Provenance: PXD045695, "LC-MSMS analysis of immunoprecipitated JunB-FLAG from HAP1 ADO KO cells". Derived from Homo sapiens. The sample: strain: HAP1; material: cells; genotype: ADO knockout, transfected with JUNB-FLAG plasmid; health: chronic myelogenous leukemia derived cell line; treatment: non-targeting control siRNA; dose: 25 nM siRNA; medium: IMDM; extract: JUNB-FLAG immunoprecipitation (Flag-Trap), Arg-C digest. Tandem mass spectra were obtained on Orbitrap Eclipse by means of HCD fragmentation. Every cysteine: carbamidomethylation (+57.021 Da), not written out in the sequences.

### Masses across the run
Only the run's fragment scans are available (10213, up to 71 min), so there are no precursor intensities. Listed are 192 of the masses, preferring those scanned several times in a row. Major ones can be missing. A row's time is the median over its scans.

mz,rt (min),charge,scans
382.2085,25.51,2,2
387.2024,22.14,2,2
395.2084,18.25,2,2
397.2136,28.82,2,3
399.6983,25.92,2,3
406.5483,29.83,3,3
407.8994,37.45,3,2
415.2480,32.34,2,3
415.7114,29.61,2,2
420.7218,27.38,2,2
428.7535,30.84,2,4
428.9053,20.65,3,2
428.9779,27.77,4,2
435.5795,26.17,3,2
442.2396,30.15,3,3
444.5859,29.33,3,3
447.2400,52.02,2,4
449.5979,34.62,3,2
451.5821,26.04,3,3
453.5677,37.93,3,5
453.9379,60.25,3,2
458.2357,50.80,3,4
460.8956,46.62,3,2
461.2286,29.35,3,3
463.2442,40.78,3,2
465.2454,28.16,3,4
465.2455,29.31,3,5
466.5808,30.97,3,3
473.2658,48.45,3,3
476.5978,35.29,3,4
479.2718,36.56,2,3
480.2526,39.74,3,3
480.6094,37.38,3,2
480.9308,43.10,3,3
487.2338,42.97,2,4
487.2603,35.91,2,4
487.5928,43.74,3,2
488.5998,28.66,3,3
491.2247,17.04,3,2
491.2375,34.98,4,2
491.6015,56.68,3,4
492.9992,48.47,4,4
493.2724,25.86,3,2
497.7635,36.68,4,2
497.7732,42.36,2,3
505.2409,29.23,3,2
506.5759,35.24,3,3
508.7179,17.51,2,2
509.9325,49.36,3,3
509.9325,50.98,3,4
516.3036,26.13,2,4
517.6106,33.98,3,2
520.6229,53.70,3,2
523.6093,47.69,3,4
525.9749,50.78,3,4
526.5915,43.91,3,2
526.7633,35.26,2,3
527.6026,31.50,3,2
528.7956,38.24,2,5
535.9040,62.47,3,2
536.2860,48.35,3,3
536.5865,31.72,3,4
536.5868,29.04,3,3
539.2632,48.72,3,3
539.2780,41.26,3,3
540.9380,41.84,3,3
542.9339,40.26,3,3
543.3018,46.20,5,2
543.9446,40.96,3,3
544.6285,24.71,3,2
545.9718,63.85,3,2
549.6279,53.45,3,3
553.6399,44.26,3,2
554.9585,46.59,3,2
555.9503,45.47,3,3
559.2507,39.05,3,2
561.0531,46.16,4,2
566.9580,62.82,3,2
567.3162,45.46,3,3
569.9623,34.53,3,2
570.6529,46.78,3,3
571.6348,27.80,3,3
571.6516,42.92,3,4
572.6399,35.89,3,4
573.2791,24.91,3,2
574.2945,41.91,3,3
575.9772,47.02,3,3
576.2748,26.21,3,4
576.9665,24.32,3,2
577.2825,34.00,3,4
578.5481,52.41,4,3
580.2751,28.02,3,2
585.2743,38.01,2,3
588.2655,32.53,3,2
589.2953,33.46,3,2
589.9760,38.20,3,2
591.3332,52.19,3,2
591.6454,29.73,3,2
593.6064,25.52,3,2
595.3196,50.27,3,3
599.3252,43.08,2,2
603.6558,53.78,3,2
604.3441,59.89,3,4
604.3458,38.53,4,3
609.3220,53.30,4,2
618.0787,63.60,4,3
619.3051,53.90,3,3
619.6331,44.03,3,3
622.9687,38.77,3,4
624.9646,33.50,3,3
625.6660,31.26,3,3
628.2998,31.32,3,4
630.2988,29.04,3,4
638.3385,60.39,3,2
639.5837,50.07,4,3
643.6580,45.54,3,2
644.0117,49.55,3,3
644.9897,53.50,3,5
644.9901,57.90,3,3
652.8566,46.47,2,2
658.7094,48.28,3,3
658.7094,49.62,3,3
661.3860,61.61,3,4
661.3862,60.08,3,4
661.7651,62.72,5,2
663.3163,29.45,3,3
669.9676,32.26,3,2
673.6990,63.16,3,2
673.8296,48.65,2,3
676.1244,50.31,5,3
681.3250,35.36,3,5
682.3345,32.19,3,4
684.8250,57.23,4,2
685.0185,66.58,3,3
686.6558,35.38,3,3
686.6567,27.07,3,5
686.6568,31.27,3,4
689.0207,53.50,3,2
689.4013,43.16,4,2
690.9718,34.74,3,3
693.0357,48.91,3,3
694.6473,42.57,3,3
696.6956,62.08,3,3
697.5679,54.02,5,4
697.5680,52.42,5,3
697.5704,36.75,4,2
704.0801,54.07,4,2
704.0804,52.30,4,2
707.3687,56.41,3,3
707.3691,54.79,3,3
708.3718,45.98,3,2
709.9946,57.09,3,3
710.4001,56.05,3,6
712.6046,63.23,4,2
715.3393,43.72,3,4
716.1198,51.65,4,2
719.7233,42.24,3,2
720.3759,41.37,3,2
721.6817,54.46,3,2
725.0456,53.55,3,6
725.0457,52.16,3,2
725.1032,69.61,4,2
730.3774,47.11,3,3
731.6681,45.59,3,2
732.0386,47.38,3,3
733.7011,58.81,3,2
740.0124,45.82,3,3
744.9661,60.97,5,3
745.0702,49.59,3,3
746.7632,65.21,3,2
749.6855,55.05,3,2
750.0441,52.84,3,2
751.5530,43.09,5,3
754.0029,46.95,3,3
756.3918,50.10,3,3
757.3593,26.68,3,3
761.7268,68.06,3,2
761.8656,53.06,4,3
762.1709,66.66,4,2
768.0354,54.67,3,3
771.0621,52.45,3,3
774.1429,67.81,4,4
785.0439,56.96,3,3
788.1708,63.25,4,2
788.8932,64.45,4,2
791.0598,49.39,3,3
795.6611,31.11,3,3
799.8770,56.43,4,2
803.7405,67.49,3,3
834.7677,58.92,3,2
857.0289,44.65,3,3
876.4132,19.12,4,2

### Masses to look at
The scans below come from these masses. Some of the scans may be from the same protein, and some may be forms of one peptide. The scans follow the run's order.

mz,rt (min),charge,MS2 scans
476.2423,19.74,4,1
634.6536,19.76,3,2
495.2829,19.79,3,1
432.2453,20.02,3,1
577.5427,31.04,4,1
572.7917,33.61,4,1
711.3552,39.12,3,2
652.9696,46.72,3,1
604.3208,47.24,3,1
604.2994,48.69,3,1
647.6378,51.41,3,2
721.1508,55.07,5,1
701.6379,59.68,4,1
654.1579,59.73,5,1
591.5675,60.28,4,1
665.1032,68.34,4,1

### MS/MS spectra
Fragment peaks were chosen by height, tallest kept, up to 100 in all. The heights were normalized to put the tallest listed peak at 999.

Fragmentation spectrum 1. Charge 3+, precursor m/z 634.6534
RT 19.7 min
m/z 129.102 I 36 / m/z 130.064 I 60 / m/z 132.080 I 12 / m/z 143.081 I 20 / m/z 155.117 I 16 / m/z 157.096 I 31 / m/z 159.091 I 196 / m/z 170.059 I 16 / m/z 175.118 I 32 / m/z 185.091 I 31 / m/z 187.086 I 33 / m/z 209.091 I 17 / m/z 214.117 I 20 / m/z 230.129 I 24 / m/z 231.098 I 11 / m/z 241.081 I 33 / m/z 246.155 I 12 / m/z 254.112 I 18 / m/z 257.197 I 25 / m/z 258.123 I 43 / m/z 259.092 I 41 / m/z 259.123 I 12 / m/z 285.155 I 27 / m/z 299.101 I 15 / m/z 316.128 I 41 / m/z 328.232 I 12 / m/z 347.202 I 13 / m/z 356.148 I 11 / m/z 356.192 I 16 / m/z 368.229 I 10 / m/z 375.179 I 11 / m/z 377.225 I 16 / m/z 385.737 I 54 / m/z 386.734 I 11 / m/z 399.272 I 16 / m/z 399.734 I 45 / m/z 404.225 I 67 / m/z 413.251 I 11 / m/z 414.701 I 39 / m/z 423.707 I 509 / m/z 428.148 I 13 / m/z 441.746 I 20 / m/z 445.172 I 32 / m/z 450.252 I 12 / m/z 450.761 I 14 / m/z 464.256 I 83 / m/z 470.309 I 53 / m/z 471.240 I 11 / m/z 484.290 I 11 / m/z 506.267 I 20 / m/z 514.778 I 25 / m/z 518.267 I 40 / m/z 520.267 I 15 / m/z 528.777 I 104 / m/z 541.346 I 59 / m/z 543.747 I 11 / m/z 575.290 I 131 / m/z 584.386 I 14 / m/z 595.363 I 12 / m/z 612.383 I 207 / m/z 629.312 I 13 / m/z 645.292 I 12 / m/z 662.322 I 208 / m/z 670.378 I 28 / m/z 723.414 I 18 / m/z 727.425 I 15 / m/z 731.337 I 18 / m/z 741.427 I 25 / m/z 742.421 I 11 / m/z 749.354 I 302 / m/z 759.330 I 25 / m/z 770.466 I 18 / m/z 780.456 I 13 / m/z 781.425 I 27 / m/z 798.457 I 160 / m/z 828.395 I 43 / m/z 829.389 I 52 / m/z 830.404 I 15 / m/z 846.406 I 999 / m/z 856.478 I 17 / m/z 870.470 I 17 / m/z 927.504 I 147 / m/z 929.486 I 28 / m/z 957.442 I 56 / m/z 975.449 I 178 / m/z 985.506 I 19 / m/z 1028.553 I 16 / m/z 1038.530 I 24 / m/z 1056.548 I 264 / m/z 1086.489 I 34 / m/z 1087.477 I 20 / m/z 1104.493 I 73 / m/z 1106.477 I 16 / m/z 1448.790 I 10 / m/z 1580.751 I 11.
Sequence: KKAAAAAWEEPSSGNGTAR, probability 99%
Source protein: Protein RCC2 (RCC2, Q9P258)
Fragment annotation:
  129.102 b2 2+
  143.081 internal AA
  157.096 internal PS-CO
  159.091 W immonium
  175.118 y1
  185.091 internal PS
  214.117 internal AAA
  230.129 internal AW-CO
  231.098 internal EE-CO
  241.081 internal EE-H2O
  246.155 y2
  257.197 b2
  258.123 internal AW
  259.092 internal EE
  285.155 internal AAAA
  316.128 internal WE
  328.232 b3
  347.202 y3
  356.148 internal EEP
  375.179 y8 2+
  399.272 b4
  399.734 b8 2+
  404.225 y4
  414.701 y9-H2O 2+
  423.707 y9 2+
  445.172 internal WEE
  464.256 b9 2+
  470.309 b5
  518.267 y5
  520.267 b10-NH3 2+
  528.777 b10 2+
  541.346 b6
  543.747 y11-H2O 2+
  575.290 y6
  584.386 a7
  612.383 b7
  645.292 y7-NH3
  662.322 y7
  731.337 y8-H2O
  749.354 y8
  770.466 a8
  780.456 b8-H2O
  798.457 b8
  828.395 y9-H2O
  846.406 y9
  927.504 b9
  957.442 y10-H2O
  975.449 y10
  1028.553 a10
  1038.530 b10-H2O
  1056.548 b10
  1086.489 y11-H2O
  1104.493 y11

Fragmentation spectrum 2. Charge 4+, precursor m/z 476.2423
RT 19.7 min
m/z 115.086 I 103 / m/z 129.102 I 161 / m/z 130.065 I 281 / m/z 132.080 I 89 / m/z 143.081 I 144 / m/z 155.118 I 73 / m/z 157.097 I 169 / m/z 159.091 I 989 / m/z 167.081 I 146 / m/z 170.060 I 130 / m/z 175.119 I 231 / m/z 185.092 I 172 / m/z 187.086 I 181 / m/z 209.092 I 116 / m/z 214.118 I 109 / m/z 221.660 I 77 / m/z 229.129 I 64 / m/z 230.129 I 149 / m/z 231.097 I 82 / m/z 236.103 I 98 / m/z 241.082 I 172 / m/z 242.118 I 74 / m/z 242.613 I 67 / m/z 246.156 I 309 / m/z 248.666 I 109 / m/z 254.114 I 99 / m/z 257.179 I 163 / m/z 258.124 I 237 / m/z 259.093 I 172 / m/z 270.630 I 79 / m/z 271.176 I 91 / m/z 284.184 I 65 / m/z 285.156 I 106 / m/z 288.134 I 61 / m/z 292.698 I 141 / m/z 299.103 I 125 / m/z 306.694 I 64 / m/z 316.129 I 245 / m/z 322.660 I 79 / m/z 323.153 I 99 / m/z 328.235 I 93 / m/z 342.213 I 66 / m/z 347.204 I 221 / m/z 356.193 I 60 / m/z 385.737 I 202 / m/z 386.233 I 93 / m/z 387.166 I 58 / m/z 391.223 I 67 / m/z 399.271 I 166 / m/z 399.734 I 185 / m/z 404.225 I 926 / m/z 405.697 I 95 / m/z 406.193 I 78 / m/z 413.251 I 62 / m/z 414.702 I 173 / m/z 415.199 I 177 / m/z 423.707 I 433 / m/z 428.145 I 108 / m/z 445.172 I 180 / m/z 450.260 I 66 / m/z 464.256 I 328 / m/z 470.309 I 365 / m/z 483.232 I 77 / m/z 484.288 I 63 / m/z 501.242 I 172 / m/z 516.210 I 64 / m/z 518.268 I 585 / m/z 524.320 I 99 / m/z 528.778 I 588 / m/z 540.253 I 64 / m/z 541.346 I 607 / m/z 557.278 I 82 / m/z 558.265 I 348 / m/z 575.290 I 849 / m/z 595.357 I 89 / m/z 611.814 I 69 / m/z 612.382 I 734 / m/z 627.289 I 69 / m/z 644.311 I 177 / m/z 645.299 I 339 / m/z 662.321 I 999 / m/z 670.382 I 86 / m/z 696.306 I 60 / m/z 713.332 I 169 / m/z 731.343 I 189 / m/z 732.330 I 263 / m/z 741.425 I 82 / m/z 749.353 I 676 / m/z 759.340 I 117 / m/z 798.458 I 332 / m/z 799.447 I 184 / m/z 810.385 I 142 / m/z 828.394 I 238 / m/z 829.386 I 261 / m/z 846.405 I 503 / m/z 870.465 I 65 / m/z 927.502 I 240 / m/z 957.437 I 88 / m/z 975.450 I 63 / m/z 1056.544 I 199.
The same neutral mass as scan 1, in a different charge state and at about the same time. Recurring here: scan 1's y4, y5, y6, y7, y8, y9, y9 2+ and y10.
Sequence: KKAAAAAWEEPSSGNGTAR, probability 99%
Source protein: Protein RCC2 (RCC2, Q9P258)
Fragment annotation:
  115.086 internal AA-CO
  129.102 b2 2+
  143.081 internal AA
  157.097 internal PS-CO
  159.091 W immonium
  167.081 internal PS-H2O
  175.119 y1
  185.092 internal PS
  214.118 internal AAA
  229.129 y2-NH3
  230.129 internal AW-CO
  231.097 internal EE-CO
  241.082 internal EE-H2O
  246.156 y2
  258.124 internal AW
  259.093 internal EE
  271.176 b6 2+
  285.156 internal AAAA
  288.134 internal WE-CO
  306.694 b7 2+
  316.129 internal WE
  322.660 y7-H2O 2+
  323.153 y7-NH3 2+
  328.235 b3
  342.213 internal KAAA
  347.204 y3
  387.166 internal AWE
  391.223 b8-NH3 2+
  399.271 b4
  399.734 b8 2+
  404.225 y4
  414.702 y9-H2O 2+
  423.707 y9 2+
  445.172 internal WEE
  464.256 b9 2+
  470.309 b5
  501.242 y5-NH3
  516.210 internal AWEE
  518.268 y5
  524.320 b6-NH3
  528.778 b10 2+
  541.346 b6
  557.278 y6-H2O
  558.265 y6-NH3
  575.290 y6
  595.357 b7-NH3
  611.814 b12-H2O 2+
  612.382 b7
  644.311 y7-H2O
  645.299 y7-NH3
  662.321 y7
  731.343 y8-H2O
  732.330 y8-NH3
  749.353 y8
  798.458 b8
  828.394 y9-H2O
  829.386 y9-NH3
  846.405 y9
  927.502 b9
  957.437 y10-H2O
  975.450 y10
  1056.544 b10

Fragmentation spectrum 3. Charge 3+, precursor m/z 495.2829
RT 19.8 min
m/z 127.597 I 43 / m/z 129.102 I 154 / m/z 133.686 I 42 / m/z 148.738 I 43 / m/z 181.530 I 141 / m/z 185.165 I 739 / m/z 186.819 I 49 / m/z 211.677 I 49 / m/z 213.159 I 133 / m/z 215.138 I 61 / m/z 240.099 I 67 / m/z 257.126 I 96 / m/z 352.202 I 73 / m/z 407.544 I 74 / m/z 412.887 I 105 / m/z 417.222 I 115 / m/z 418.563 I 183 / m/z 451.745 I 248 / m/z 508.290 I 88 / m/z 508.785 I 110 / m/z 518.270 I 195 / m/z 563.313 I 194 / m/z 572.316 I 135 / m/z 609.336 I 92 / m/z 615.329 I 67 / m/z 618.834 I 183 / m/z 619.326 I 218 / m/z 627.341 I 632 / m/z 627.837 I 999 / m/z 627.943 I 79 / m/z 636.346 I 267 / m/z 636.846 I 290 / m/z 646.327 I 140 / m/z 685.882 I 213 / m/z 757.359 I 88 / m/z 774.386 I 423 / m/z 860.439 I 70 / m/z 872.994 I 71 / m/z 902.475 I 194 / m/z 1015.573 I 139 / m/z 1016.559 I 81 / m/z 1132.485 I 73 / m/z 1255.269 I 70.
Sequence: LVQQLKQQTQNR, probability 99%
Source protein: ELKS/Rab6-interacting/CAST family member 1 (ERC1, Q8IUD2)
Fragment annotation:
  185.165 a2
  213.159 b2
  257.126 internal QQ
  417.222 y3
  451.745 y7 2+
  508.290 y8 2+
  518.270 y4
  563.313 y9-H2O 2+
  572.316 y9 2+
  627.341 y10-H2O 2+
  627.837 y10-NH3 2+
  636.346 y10 2+
  636.846 y10 2+ isotope
  646.327 y5
  685.882 y11 2+
  757.359 y6-NH3
  774.386 y6
  902.475 y7
  1015.573 y8

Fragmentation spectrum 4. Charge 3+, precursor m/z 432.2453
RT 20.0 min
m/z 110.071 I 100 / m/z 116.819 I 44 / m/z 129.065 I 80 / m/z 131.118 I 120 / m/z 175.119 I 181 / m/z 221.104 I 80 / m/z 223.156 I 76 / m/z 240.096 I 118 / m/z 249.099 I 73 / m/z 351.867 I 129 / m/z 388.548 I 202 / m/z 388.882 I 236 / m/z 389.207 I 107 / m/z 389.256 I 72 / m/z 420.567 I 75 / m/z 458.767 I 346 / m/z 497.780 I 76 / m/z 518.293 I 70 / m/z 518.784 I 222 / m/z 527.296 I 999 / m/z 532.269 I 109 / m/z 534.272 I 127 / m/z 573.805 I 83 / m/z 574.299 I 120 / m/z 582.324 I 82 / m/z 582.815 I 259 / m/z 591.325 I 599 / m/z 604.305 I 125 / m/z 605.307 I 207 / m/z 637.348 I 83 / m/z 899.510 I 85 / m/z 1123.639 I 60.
Sequence: IQHLEREITR, probability 99%
Source protein: ELKS/Rab6-interacting/CAST family member 1 (ERC1, Q8IUD2)
Fragment annotation:
  110.071 H immonium
  175.119 y1
  351.867 y8 3+
  389.256 y3
  458.767 y7 2+
  518.293 y4
  518.784 y8-NH3 2+
  527.296 y8 2+
  582.324 y9-H2O 2+
  582.815 y9-NH3 2+
  591.325 y9 2+
  604.305 b5-NH3
  899.510 y7-NH3

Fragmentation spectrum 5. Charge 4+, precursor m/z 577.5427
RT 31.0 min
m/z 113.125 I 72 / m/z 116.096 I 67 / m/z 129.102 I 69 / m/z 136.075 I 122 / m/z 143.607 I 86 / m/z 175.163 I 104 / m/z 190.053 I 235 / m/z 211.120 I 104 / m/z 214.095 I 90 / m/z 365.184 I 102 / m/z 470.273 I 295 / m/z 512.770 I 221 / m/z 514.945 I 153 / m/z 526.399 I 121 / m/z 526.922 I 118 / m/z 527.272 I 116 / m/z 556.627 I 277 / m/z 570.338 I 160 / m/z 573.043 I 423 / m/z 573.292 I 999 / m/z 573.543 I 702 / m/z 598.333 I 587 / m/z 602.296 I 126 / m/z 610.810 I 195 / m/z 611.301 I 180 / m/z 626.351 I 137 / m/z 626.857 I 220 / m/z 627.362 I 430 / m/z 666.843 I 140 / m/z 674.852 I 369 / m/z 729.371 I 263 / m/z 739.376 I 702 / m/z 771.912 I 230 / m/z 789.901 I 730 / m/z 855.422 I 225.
Sequence: ARLEQMTEKEREQELFNR, probability 90%
Source protein: RNA polymerase-associated protein RTF1 homolog (RTF1, Q92541)
Fragment annotation:
  211.120 b2-NH3
  470.273 b4
  570.338 a5
  573.043 precursor-H2O 4+
  573.292 precursor-NH3 4+
  573.543 precursor-NH3 4+ isotope
  598.333 b5
  602.296 y9-NH3 2+
  610.810 y9 2+
  674.852 y10 2+
  729.371 b6
  739.376 y11 2+
  789.901 y12 2+
  855.422 y13 2+

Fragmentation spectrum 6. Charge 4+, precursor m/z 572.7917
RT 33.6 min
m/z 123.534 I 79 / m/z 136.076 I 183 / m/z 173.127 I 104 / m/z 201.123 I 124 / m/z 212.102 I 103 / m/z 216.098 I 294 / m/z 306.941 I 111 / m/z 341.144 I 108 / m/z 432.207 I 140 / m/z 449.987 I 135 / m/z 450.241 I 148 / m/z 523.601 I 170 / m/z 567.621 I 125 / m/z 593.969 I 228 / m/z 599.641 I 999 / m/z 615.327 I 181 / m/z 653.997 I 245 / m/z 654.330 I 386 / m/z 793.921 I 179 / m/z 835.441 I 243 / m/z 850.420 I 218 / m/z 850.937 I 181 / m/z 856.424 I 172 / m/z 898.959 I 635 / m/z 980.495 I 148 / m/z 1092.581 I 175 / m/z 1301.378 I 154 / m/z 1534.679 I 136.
Sequence: LSQYPNENLHSAVTKACLSR, probability 90%
Source protein: von Willebrand factor A domain-containing protein 8 (VWA8, A3KMH1)
Fragment annotation:
  136.076 Y immonium
  173.127 a2
  201.123 b2
  212.102 internal PN
  216.098 internal SQ
  341.144 internal PNE
  599.641 y16 3+
  615.327 y11 2+
  653.997 y17 3+
  654.330 y17 3+ isotope
  835.441 y7
  850.420 y15 2+
  898.959 y16 2+
  980.495 y17 2+
  1092.581 y10

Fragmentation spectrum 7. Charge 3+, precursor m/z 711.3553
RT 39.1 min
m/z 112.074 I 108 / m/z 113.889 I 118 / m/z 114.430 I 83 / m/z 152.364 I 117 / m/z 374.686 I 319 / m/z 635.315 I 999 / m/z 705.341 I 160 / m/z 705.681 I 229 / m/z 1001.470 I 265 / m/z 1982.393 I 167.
Sequence: ACVGNAYHKQLAALNCSVR, probability 45%
Source protein: Nuclear pore complex protein Nup50 (NUP50, Q9UKX7), if the peptide is right
Fragment annotation:
  374.686 y6 2+
  705.341 precursor-H2O 3+
  705.681 precursor-NH3 3+
  1001.470 b9

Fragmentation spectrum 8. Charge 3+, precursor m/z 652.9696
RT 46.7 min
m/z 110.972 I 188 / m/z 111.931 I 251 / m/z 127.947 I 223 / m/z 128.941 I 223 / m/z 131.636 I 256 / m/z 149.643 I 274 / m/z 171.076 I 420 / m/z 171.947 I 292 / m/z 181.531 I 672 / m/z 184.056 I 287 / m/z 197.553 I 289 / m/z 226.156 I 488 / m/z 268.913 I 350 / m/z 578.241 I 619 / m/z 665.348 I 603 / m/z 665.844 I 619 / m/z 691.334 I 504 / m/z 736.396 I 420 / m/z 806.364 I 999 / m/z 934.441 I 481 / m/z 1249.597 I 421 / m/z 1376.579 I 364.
Sequence: ESTM[+15.9949]YPKAVQDLCGWR, probability 90%
Source protein: Protein RCC2 (RCC2, Q9P258)
Fragment annotation:
  578.241 y4
  665.348 y11 2+
  665.844 y11 2+ isotope
  691.334 y5
  806.364 y6

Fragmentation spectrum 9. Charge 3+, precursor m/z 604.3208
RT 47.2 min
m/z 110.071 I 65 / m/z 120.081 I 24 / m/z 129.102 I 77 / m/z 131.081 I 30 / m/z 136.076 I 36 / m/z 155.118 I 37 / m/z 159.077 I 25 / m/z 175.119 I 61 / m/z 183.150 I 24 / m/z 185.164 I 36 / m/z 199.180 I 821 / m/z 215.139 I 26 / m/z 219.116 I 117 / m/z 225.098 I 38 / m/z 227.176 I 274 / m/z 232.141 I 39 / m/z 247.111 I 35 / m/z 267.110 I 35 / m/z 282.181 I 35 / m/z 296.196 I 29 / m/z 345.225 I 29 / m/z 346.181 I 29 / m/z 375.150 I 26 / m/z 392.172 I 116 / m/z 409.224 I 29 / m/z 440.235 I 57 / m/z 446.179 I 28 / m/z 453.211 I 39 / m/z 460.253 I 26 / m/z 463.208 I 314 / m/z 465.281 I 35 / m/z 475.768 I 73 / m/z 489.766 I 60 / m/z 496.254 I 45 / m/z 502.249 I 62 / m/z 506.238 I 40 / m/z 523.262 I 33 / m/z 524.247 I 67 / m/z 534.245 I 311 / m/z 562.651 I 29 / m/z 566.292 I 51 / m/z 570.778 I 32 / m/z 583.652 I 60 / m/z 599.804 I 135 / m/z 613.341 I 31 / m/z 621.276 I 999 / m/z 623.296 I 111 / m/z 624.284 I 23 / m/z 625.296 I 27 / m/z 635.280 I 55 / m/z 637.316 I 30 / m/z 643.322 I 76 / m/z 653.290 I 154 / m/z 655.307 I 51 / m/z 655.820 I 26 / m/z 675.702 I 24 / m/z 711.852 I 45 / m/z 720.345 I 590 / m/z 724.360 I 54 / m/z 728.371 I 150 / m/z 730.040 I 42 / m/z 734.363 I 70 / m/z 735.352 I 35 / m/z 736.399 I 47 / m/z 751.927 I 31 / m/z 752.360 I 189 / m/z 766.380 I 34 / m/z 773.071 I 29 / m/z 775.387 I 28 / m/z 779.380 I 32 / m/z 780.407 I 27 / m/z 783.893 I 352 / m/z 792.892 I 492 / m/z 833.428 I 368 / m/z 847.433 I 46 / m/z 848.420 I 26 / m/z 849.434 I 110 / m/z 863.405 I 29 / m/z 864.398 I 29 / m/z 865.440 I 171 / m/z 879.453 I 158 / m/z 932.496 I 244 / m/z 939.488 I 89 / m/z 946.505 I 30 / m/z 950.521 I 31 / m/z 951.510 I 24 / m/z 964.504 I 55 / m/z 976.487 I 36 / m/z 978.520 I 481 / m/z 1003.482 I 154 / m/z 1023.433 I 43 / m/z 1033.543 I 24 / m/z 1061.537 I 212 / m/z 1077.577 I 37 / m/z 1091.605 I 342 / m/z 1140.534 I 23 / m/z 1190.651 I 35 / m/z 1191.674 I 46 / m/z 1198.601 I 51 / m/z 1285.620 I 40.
Sequence: LIEGLSHEVIVSAACGR, probability 99%
Source protein: Protein RCC2 (RCC2, Q9P258)
Fragment annotation:
  110.071 H immonium
  131.081 internal SA-CO
  159.077 internal SA
  175.119 y1
  199.180 a2
  225.098 internal SH
  227.176 b2
  232.141 y2
  267.110 internal HE
  375.150 y3-NH3
  392.172 y3
  440.235 b8 2+
  446.179 y4-NH3
  453.211 internal SHEV
  463.208 y4
  489.766 b9 2+
  534.245 y5
  599.804 y11 2+
  621.276 y6
  643.322 y12 2+
  720.345 y7
  728.371 y14 2+
  783.893 y15-H2O 2+
  792.892 y15 2+
  833.428 y8
  849.434 y16 2+
  879.453 b8
  932.496 y9
  978.520 b9
  1061.537 y10
  1091.605 b10
  1198.601 y11
  1285.620 y12

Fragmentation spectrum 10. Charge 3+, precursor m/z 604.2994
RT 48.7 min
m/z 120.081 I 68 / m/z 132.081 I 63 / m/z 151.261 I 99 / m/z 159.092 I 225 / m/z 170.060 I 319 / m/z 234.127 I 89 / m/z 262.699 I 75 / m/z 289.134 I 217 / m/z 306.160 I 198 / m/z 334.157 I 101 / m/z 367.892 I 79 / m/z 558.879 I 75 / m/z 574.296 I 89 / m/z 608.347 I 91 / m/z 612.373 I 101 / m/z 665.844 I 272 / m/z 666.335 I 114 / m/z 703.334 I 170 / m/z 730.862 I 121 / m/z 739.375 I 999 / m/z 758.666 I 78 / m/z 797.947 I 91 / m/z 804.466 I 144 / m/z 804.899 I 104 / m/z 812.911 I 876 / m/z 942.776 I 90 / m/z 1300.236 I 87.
Sequence: WFFTREQLENTPSR, probability 90%
Source protein: Cyclin-T2 (CCNT2, O60583)
Fragment annotation:
  120.081 F immonium
  159.092 W immonium
  306.160 a2
  334.157 b2
  574.296 y5
  665.844 y11 2+
  703.334 y6
  730.862 y12-NH3 2+
  739.375 y12 2+
  812.911 y13 2+

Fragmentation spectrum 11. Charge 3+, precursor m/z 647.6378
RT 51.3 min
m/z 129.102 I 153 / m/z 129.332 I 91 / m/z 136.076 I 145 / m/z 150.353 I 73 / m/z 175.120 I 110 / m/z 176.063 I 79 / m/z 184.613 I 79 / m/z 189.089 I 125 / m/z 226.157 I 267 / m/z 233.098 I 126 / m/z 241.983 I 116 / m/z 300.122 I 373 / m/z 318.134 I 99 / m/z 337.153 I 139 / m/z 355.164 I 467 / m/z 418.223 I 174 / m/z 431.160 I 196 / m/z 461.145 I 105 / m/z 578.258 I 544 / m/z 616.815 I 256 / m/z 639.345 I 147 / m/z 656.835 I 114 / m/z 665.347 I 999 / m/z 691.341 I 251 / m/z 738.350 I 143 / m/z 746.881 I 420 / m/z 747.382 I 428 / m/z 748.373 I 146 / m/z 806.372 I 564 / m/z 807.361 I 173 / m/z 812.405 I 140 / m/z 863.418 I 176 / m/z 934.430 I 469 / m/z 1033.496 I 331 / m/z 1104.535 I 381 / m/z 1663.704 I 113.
Relative to scan 8, this peptide measures about 16.00 Da lighter. Recurring here: scan 8's y5, y6 and y11 2+.
Sequence: ESTMYPKAVQDLCGWR, probability 99%
Source protein: Protein RCC2 (RCC2, Q9P258)
Fragment annotation:
  136.076 Y immonium
  175.120 y1
  189.089 a2
  226.157 internal PK
  233.098 internal TM
  300.122 b3-H2O
  318.134 b3
  418.223 y3
  431.160 b4-H2O
  578.258 y4
  616.815 y10 2+
  656.835 y11-NH3 2+
  665.347 y11 2+
  691.341 y5
  746.881 y12 2+
  747.382 y12 2+ isotope
  806.372 y6
  812.405 y13 2+
  934.430 y7
  1033.496 y8
  1104.535 y9

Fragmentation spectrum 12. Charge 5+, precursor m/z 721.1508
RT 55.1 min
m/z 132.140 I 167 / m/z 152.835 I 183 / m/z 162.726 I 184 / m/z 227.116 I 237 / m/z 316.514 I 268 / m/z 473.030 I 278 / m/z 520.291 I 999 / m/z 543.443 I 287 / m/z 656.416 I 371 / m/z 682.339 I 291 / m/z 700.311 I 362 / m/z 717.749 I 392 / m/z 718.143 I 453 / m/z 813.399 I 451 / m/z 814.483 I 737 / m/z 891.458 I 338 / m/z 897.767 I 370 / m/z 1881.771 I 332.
Sequence: NREWNIVESEKALVAESHNMKNQQMDPFTR, probability 60%
Source protein: RNA polymerase-associated protein RTF1 homolog (RTF1, Q92541), if the peptide is right
Fragment annotation:
  520.291 y4
  700.311 b5
  717.749 precursor-NH3 5+
  813.399 b6

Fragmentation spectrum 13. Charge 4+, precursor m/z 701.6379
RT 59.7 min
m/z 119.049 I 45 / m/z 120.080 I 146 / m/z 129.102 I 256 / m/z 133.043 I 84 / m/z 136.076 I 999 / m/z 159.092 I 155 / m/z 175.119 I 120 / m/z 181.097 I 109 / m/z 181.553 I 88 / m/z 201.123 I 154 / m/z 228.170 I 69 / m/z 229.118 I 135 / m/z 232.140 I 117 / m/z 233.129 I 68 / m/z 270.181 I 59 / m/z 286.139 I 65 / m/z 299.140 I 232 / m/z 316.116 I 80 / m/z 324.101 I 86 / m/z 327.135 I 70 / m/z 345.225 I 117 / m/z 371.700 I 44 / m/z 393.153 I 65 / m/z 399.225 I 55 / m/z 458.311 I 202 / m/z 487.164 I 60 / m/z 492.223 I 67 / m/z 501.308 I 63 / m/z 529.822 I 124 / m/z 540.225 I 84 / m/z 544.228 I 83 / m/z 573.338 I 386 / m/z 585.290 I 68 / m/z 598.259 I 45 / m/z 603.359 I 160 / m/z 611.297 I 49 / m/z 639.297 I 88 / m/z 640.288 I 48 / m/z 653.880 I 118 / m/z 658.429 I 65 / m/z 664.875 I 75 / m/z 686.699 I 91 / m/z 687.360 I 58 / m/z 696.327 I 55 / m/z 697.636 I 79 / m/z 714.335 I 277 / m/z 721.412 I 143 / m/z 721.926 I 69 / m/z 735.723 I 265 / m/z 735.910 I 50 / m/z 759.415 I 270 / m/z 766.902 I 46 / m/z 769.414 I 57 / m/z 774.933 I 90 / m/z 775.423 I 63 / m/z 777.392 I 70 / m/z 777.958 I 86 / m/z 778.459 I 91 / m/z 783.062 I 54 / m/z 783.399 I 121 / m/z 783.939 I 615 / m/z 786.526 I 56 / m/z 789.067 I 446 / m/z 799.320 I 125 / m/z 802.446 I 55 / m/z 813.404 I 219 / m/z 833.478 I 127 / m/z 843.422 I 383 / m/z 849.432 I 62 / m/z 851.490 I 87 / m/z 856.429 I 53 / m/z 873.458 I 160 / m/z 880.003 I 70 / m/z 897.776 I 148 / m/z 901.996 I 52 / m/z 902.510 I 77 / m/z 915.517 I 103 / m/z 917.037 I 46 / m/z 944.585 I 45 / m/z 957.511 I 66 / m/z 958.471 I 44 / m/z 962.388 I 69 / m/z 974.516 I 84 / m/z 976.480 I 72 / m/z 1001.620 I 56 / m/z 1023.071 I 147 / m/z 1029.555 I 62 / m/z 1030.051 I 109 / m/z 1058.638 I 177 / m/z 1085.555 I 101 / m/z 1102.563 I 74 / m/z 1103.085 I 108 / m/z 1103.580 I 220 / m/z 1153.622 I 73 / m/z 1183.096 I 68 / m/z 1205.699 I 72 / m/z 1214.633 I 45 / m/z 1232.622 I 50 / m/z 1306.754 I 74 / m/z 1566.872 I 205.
Sequence: VKLEGSKCKGQLLIFGATNWDLIGR, probability 99%
Source protein: Protein RCC2 (RCC2, Q9P258)
Fragment annotation:
  120.080 F immonium
  133.043 C(cam) immonium
  159.092 W immonium
  175.119 y1
  228.170 b2
  232.140 y2
  345.225 y3
  371.700 y6-NH3 2+
  399.225 internal DLIG
  458.311 y4
  573.338 y5
  664.875 b12 2+
  721.412 b13 2+
  759.415 y6
  777.958 b14 2+
  778.459 b14 2+ isotope
  851.490 b15 2+
  856.429 y7-NH3
  873.458 y7
  880.003 b16 2+
  915.517 b17 2+
  974.516 y8
  1023.071 b19 2+
  1102.563 y10
  1232.622 y11-NH3

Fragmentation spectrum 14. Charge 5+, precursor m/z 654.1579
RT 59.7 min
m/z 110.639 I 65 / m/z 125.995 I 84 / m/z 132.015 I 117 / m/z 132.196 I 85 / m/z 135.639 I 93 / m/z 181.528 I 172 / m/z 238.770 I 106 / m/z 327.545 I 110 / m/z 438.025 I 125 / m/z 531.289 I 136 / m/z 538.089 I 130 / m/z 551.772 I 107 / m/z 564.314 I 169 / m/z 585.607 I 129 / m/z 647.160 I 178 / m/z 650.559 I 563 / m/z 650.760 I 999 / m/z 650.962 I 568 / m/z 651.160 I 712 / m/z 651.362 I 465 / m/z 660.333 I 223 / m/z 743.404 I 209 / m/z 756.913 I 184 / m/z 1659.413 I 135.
Sequence: unassigned

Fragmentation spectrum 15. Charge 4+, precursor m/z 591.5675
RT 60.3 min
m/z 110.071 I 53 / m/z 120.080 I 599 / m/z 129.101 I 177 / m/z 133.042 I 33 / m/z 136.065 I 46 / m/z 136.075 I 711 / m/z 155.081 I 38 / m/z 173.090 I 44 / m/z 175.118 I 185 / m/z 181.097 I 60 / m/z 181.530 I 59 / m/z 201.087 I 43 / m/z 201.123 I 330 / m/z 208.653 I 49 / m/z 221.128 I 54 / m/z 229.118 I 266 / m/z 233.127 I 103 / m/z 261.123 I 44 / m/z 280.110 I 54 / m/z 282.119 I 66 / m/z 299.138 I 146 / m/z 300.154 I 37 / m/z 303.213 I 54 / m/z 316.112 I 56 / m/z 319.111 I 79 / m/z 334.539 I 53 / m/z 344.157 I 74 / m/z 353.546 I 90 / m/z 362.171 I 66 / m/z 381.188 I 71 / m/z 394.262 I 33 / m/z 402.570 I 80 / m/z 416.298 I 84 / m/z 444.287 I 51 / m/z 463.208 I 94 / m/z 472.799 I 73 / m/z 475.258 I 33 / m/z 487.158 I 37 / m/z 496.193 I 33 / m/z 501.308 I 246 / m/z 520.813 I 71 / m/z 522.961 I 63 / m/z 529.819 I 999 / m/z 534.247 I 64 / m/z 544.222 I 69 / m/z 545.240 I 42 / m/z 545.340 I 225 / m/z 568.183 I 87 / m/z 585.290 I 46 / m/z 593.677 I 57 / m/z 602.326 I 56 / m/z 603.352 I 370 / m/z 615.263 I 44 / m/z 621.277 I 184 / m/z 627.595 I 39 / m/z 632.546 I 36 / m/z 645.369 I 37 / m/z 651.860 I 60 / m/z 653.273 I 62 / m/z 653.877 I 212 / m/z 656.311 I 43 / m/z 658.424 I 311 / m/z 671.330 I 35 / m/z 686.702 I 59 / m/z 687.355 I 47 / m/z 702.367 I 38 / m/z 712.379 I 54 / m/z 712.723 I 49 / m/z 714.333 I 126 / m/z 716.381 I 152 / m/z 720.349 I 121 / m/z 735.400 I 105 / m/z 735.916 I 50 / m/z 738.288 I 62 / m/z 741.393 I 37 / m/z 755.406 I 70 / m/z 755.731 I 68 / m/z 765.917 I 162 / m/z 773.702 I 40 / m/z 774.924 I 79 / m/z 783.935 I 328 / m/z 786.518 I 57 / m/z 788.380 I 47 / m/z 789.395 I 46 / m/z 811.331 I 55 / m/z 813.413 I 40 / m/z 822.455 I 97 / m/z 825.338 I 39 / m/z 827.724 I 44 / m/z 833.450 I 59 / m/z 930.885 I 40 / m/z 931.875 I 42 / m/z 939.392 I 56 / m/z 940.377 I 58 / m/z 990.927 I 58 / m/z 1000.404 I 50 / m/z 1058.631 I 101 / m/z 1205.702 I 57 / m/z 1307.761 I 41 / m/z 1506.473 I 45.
Against scan 9, this peptide measures about 552.30 Da heavier. Recurring here: that scan's y1, y4, y5, y6 and y7. Shifted by that mass, divided by the ion's charge: scan 9's b8 2+ to 716.381 (b13 2+ here), b9 2+ to 765.917 (b14 2+ here).
Sequence: VEAPRLIEGLSHEVIVSAACGR, probability 99%
Source protein: Protein RCC2 (RCC2, Q9P258)
Fragment annotation:
  110.071 H immonium
  133.042 C(cam) immonium
  175.118 y1
  201.123 a2
  229.118 b2
  300.154 b3
  463.208 y4
  534.247 y5
  621.277 y6
  651.860 b12 2+
  712.379 y20 3+
  716.381 b13 2+
  720.349 y7
  755.406 y21 3+
  765.917 b14 2+
  822.455 b15 2+

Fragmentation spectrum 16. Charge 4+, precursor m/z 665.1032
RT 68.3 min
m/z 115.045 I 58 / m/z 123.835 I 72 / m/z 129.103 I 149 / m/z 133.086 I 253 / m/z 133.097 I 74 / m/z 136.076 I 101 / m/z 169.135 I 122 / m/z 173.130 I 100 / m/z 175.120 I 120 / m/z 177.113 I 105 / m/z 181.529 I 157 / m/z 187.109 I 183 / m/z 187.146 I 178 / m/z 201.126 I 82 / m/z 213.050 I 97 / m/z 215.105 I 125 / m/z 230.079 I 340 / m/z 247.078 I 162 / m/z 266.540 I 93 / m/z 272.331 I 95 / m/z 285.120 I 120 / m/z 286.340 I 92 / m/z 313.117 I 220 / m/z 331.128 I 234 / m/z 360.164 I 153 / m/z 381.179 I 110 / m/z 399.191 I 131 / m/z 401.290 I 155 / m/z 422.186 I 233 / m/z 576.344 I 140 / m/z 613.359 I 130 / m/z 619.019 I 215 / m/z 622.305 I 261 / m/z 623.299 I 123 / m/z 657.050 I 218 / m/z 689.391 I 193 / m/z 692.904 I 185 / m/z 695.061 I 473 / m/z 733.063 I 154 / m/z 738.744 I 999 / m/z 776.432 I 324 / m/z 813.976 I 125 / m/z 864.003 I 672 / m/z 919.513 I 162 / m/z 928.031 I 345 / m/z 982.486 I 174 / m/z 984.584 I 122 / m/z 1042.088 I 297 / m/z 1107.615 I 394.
Sequence: DNTIMDLQTQLKEVLRENDLLR, probability 90%
Source protein: ELKS/Rab6-interacting/CAST family member 1 (ERC1, Q8IUD2)
Fragment annotation:
  175.120 y1
  213.050 b2-NH3
  230.079 b2
  247.078 internal MD
  313.117 b3-H2O
  331.128 b3
  360.164 internal IMD
  401.290 y3
  619.019 y15 3+
  692.904 y11 2+
  695.061 y17 3+
  738.744 y18 3+
  776.432 y19 3+
  864.003 y14 2+
  919.513 y15-NH3 2+
  928.031 y15 2+
  984.584 y16 2+
  1042.088 y17 2+
  1107.615 y18 2+

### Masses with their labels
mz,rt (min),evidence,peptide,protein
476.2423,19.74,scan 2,KKAAAAAWEEPSSGNGTAR,RCC2
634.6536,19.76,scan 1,KKAAAAAWEEPSSGNGTAR,RCC2
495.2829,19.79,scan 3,LVQQLKQQTQNR,ERC1
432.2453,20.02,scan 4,IQHLEREITR,ERC1
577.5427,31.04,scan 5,ARLEQMTEKEREQELFNR,RTF1
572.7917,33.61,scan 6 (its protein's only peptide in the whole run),LSQYPNENLHSAVTKACLSR,VWA8 (rests on one peptide)
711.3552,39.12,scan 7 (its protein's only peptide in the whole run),ACVGNAYHKQLAALNCSVR (only a guess),"NUP50, if the peptide is right (rests on one peptide)"
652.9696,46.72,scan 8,ESTM[+15.9949]YPKAVQDLCGWR,RCC2
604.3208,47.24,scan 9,LIEGLSHEVIVSAACGR,RCC2
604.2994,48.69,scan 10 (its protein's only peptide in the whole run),WFFTREQLENTPSR,CCNT2 (rests on one peptide)
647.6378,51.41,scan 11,ESTMYPKAVQDLCGWR,RCC2
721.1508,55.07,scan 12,NREWNIVESEKALVAESHNMKNQQMDPFTR (uncertain),"RTF1, if the peptide is right"
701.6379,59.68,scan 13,VKLEGSKCKGQLLIFGATNWDLIGR,RCC2
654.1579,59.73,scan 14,no label,-
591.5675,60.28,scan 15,VEAPRLIEGLSHEVIVSAACGR,RCC2
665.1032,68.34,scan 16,DNTIMDLQTQLKEVLRENDLLR,ERC1

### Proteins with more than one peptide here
- Scans 1, 2, 8, 9, 11, 13 and 15: 5 peptides of Protein RCC2 (RCC2, Q9P258). These scans cover residues 4-22, 95-119, 190-211 and 416-431 of its 522 residues.
- Scans 3, 4 and 16: 3 peptides of ELKS/Rab6-interacting/CAST family member 1 (ERC1, Q8IUD2). These scans cover residues 148-169, 737-746 and 968-979 of its 1116 residues.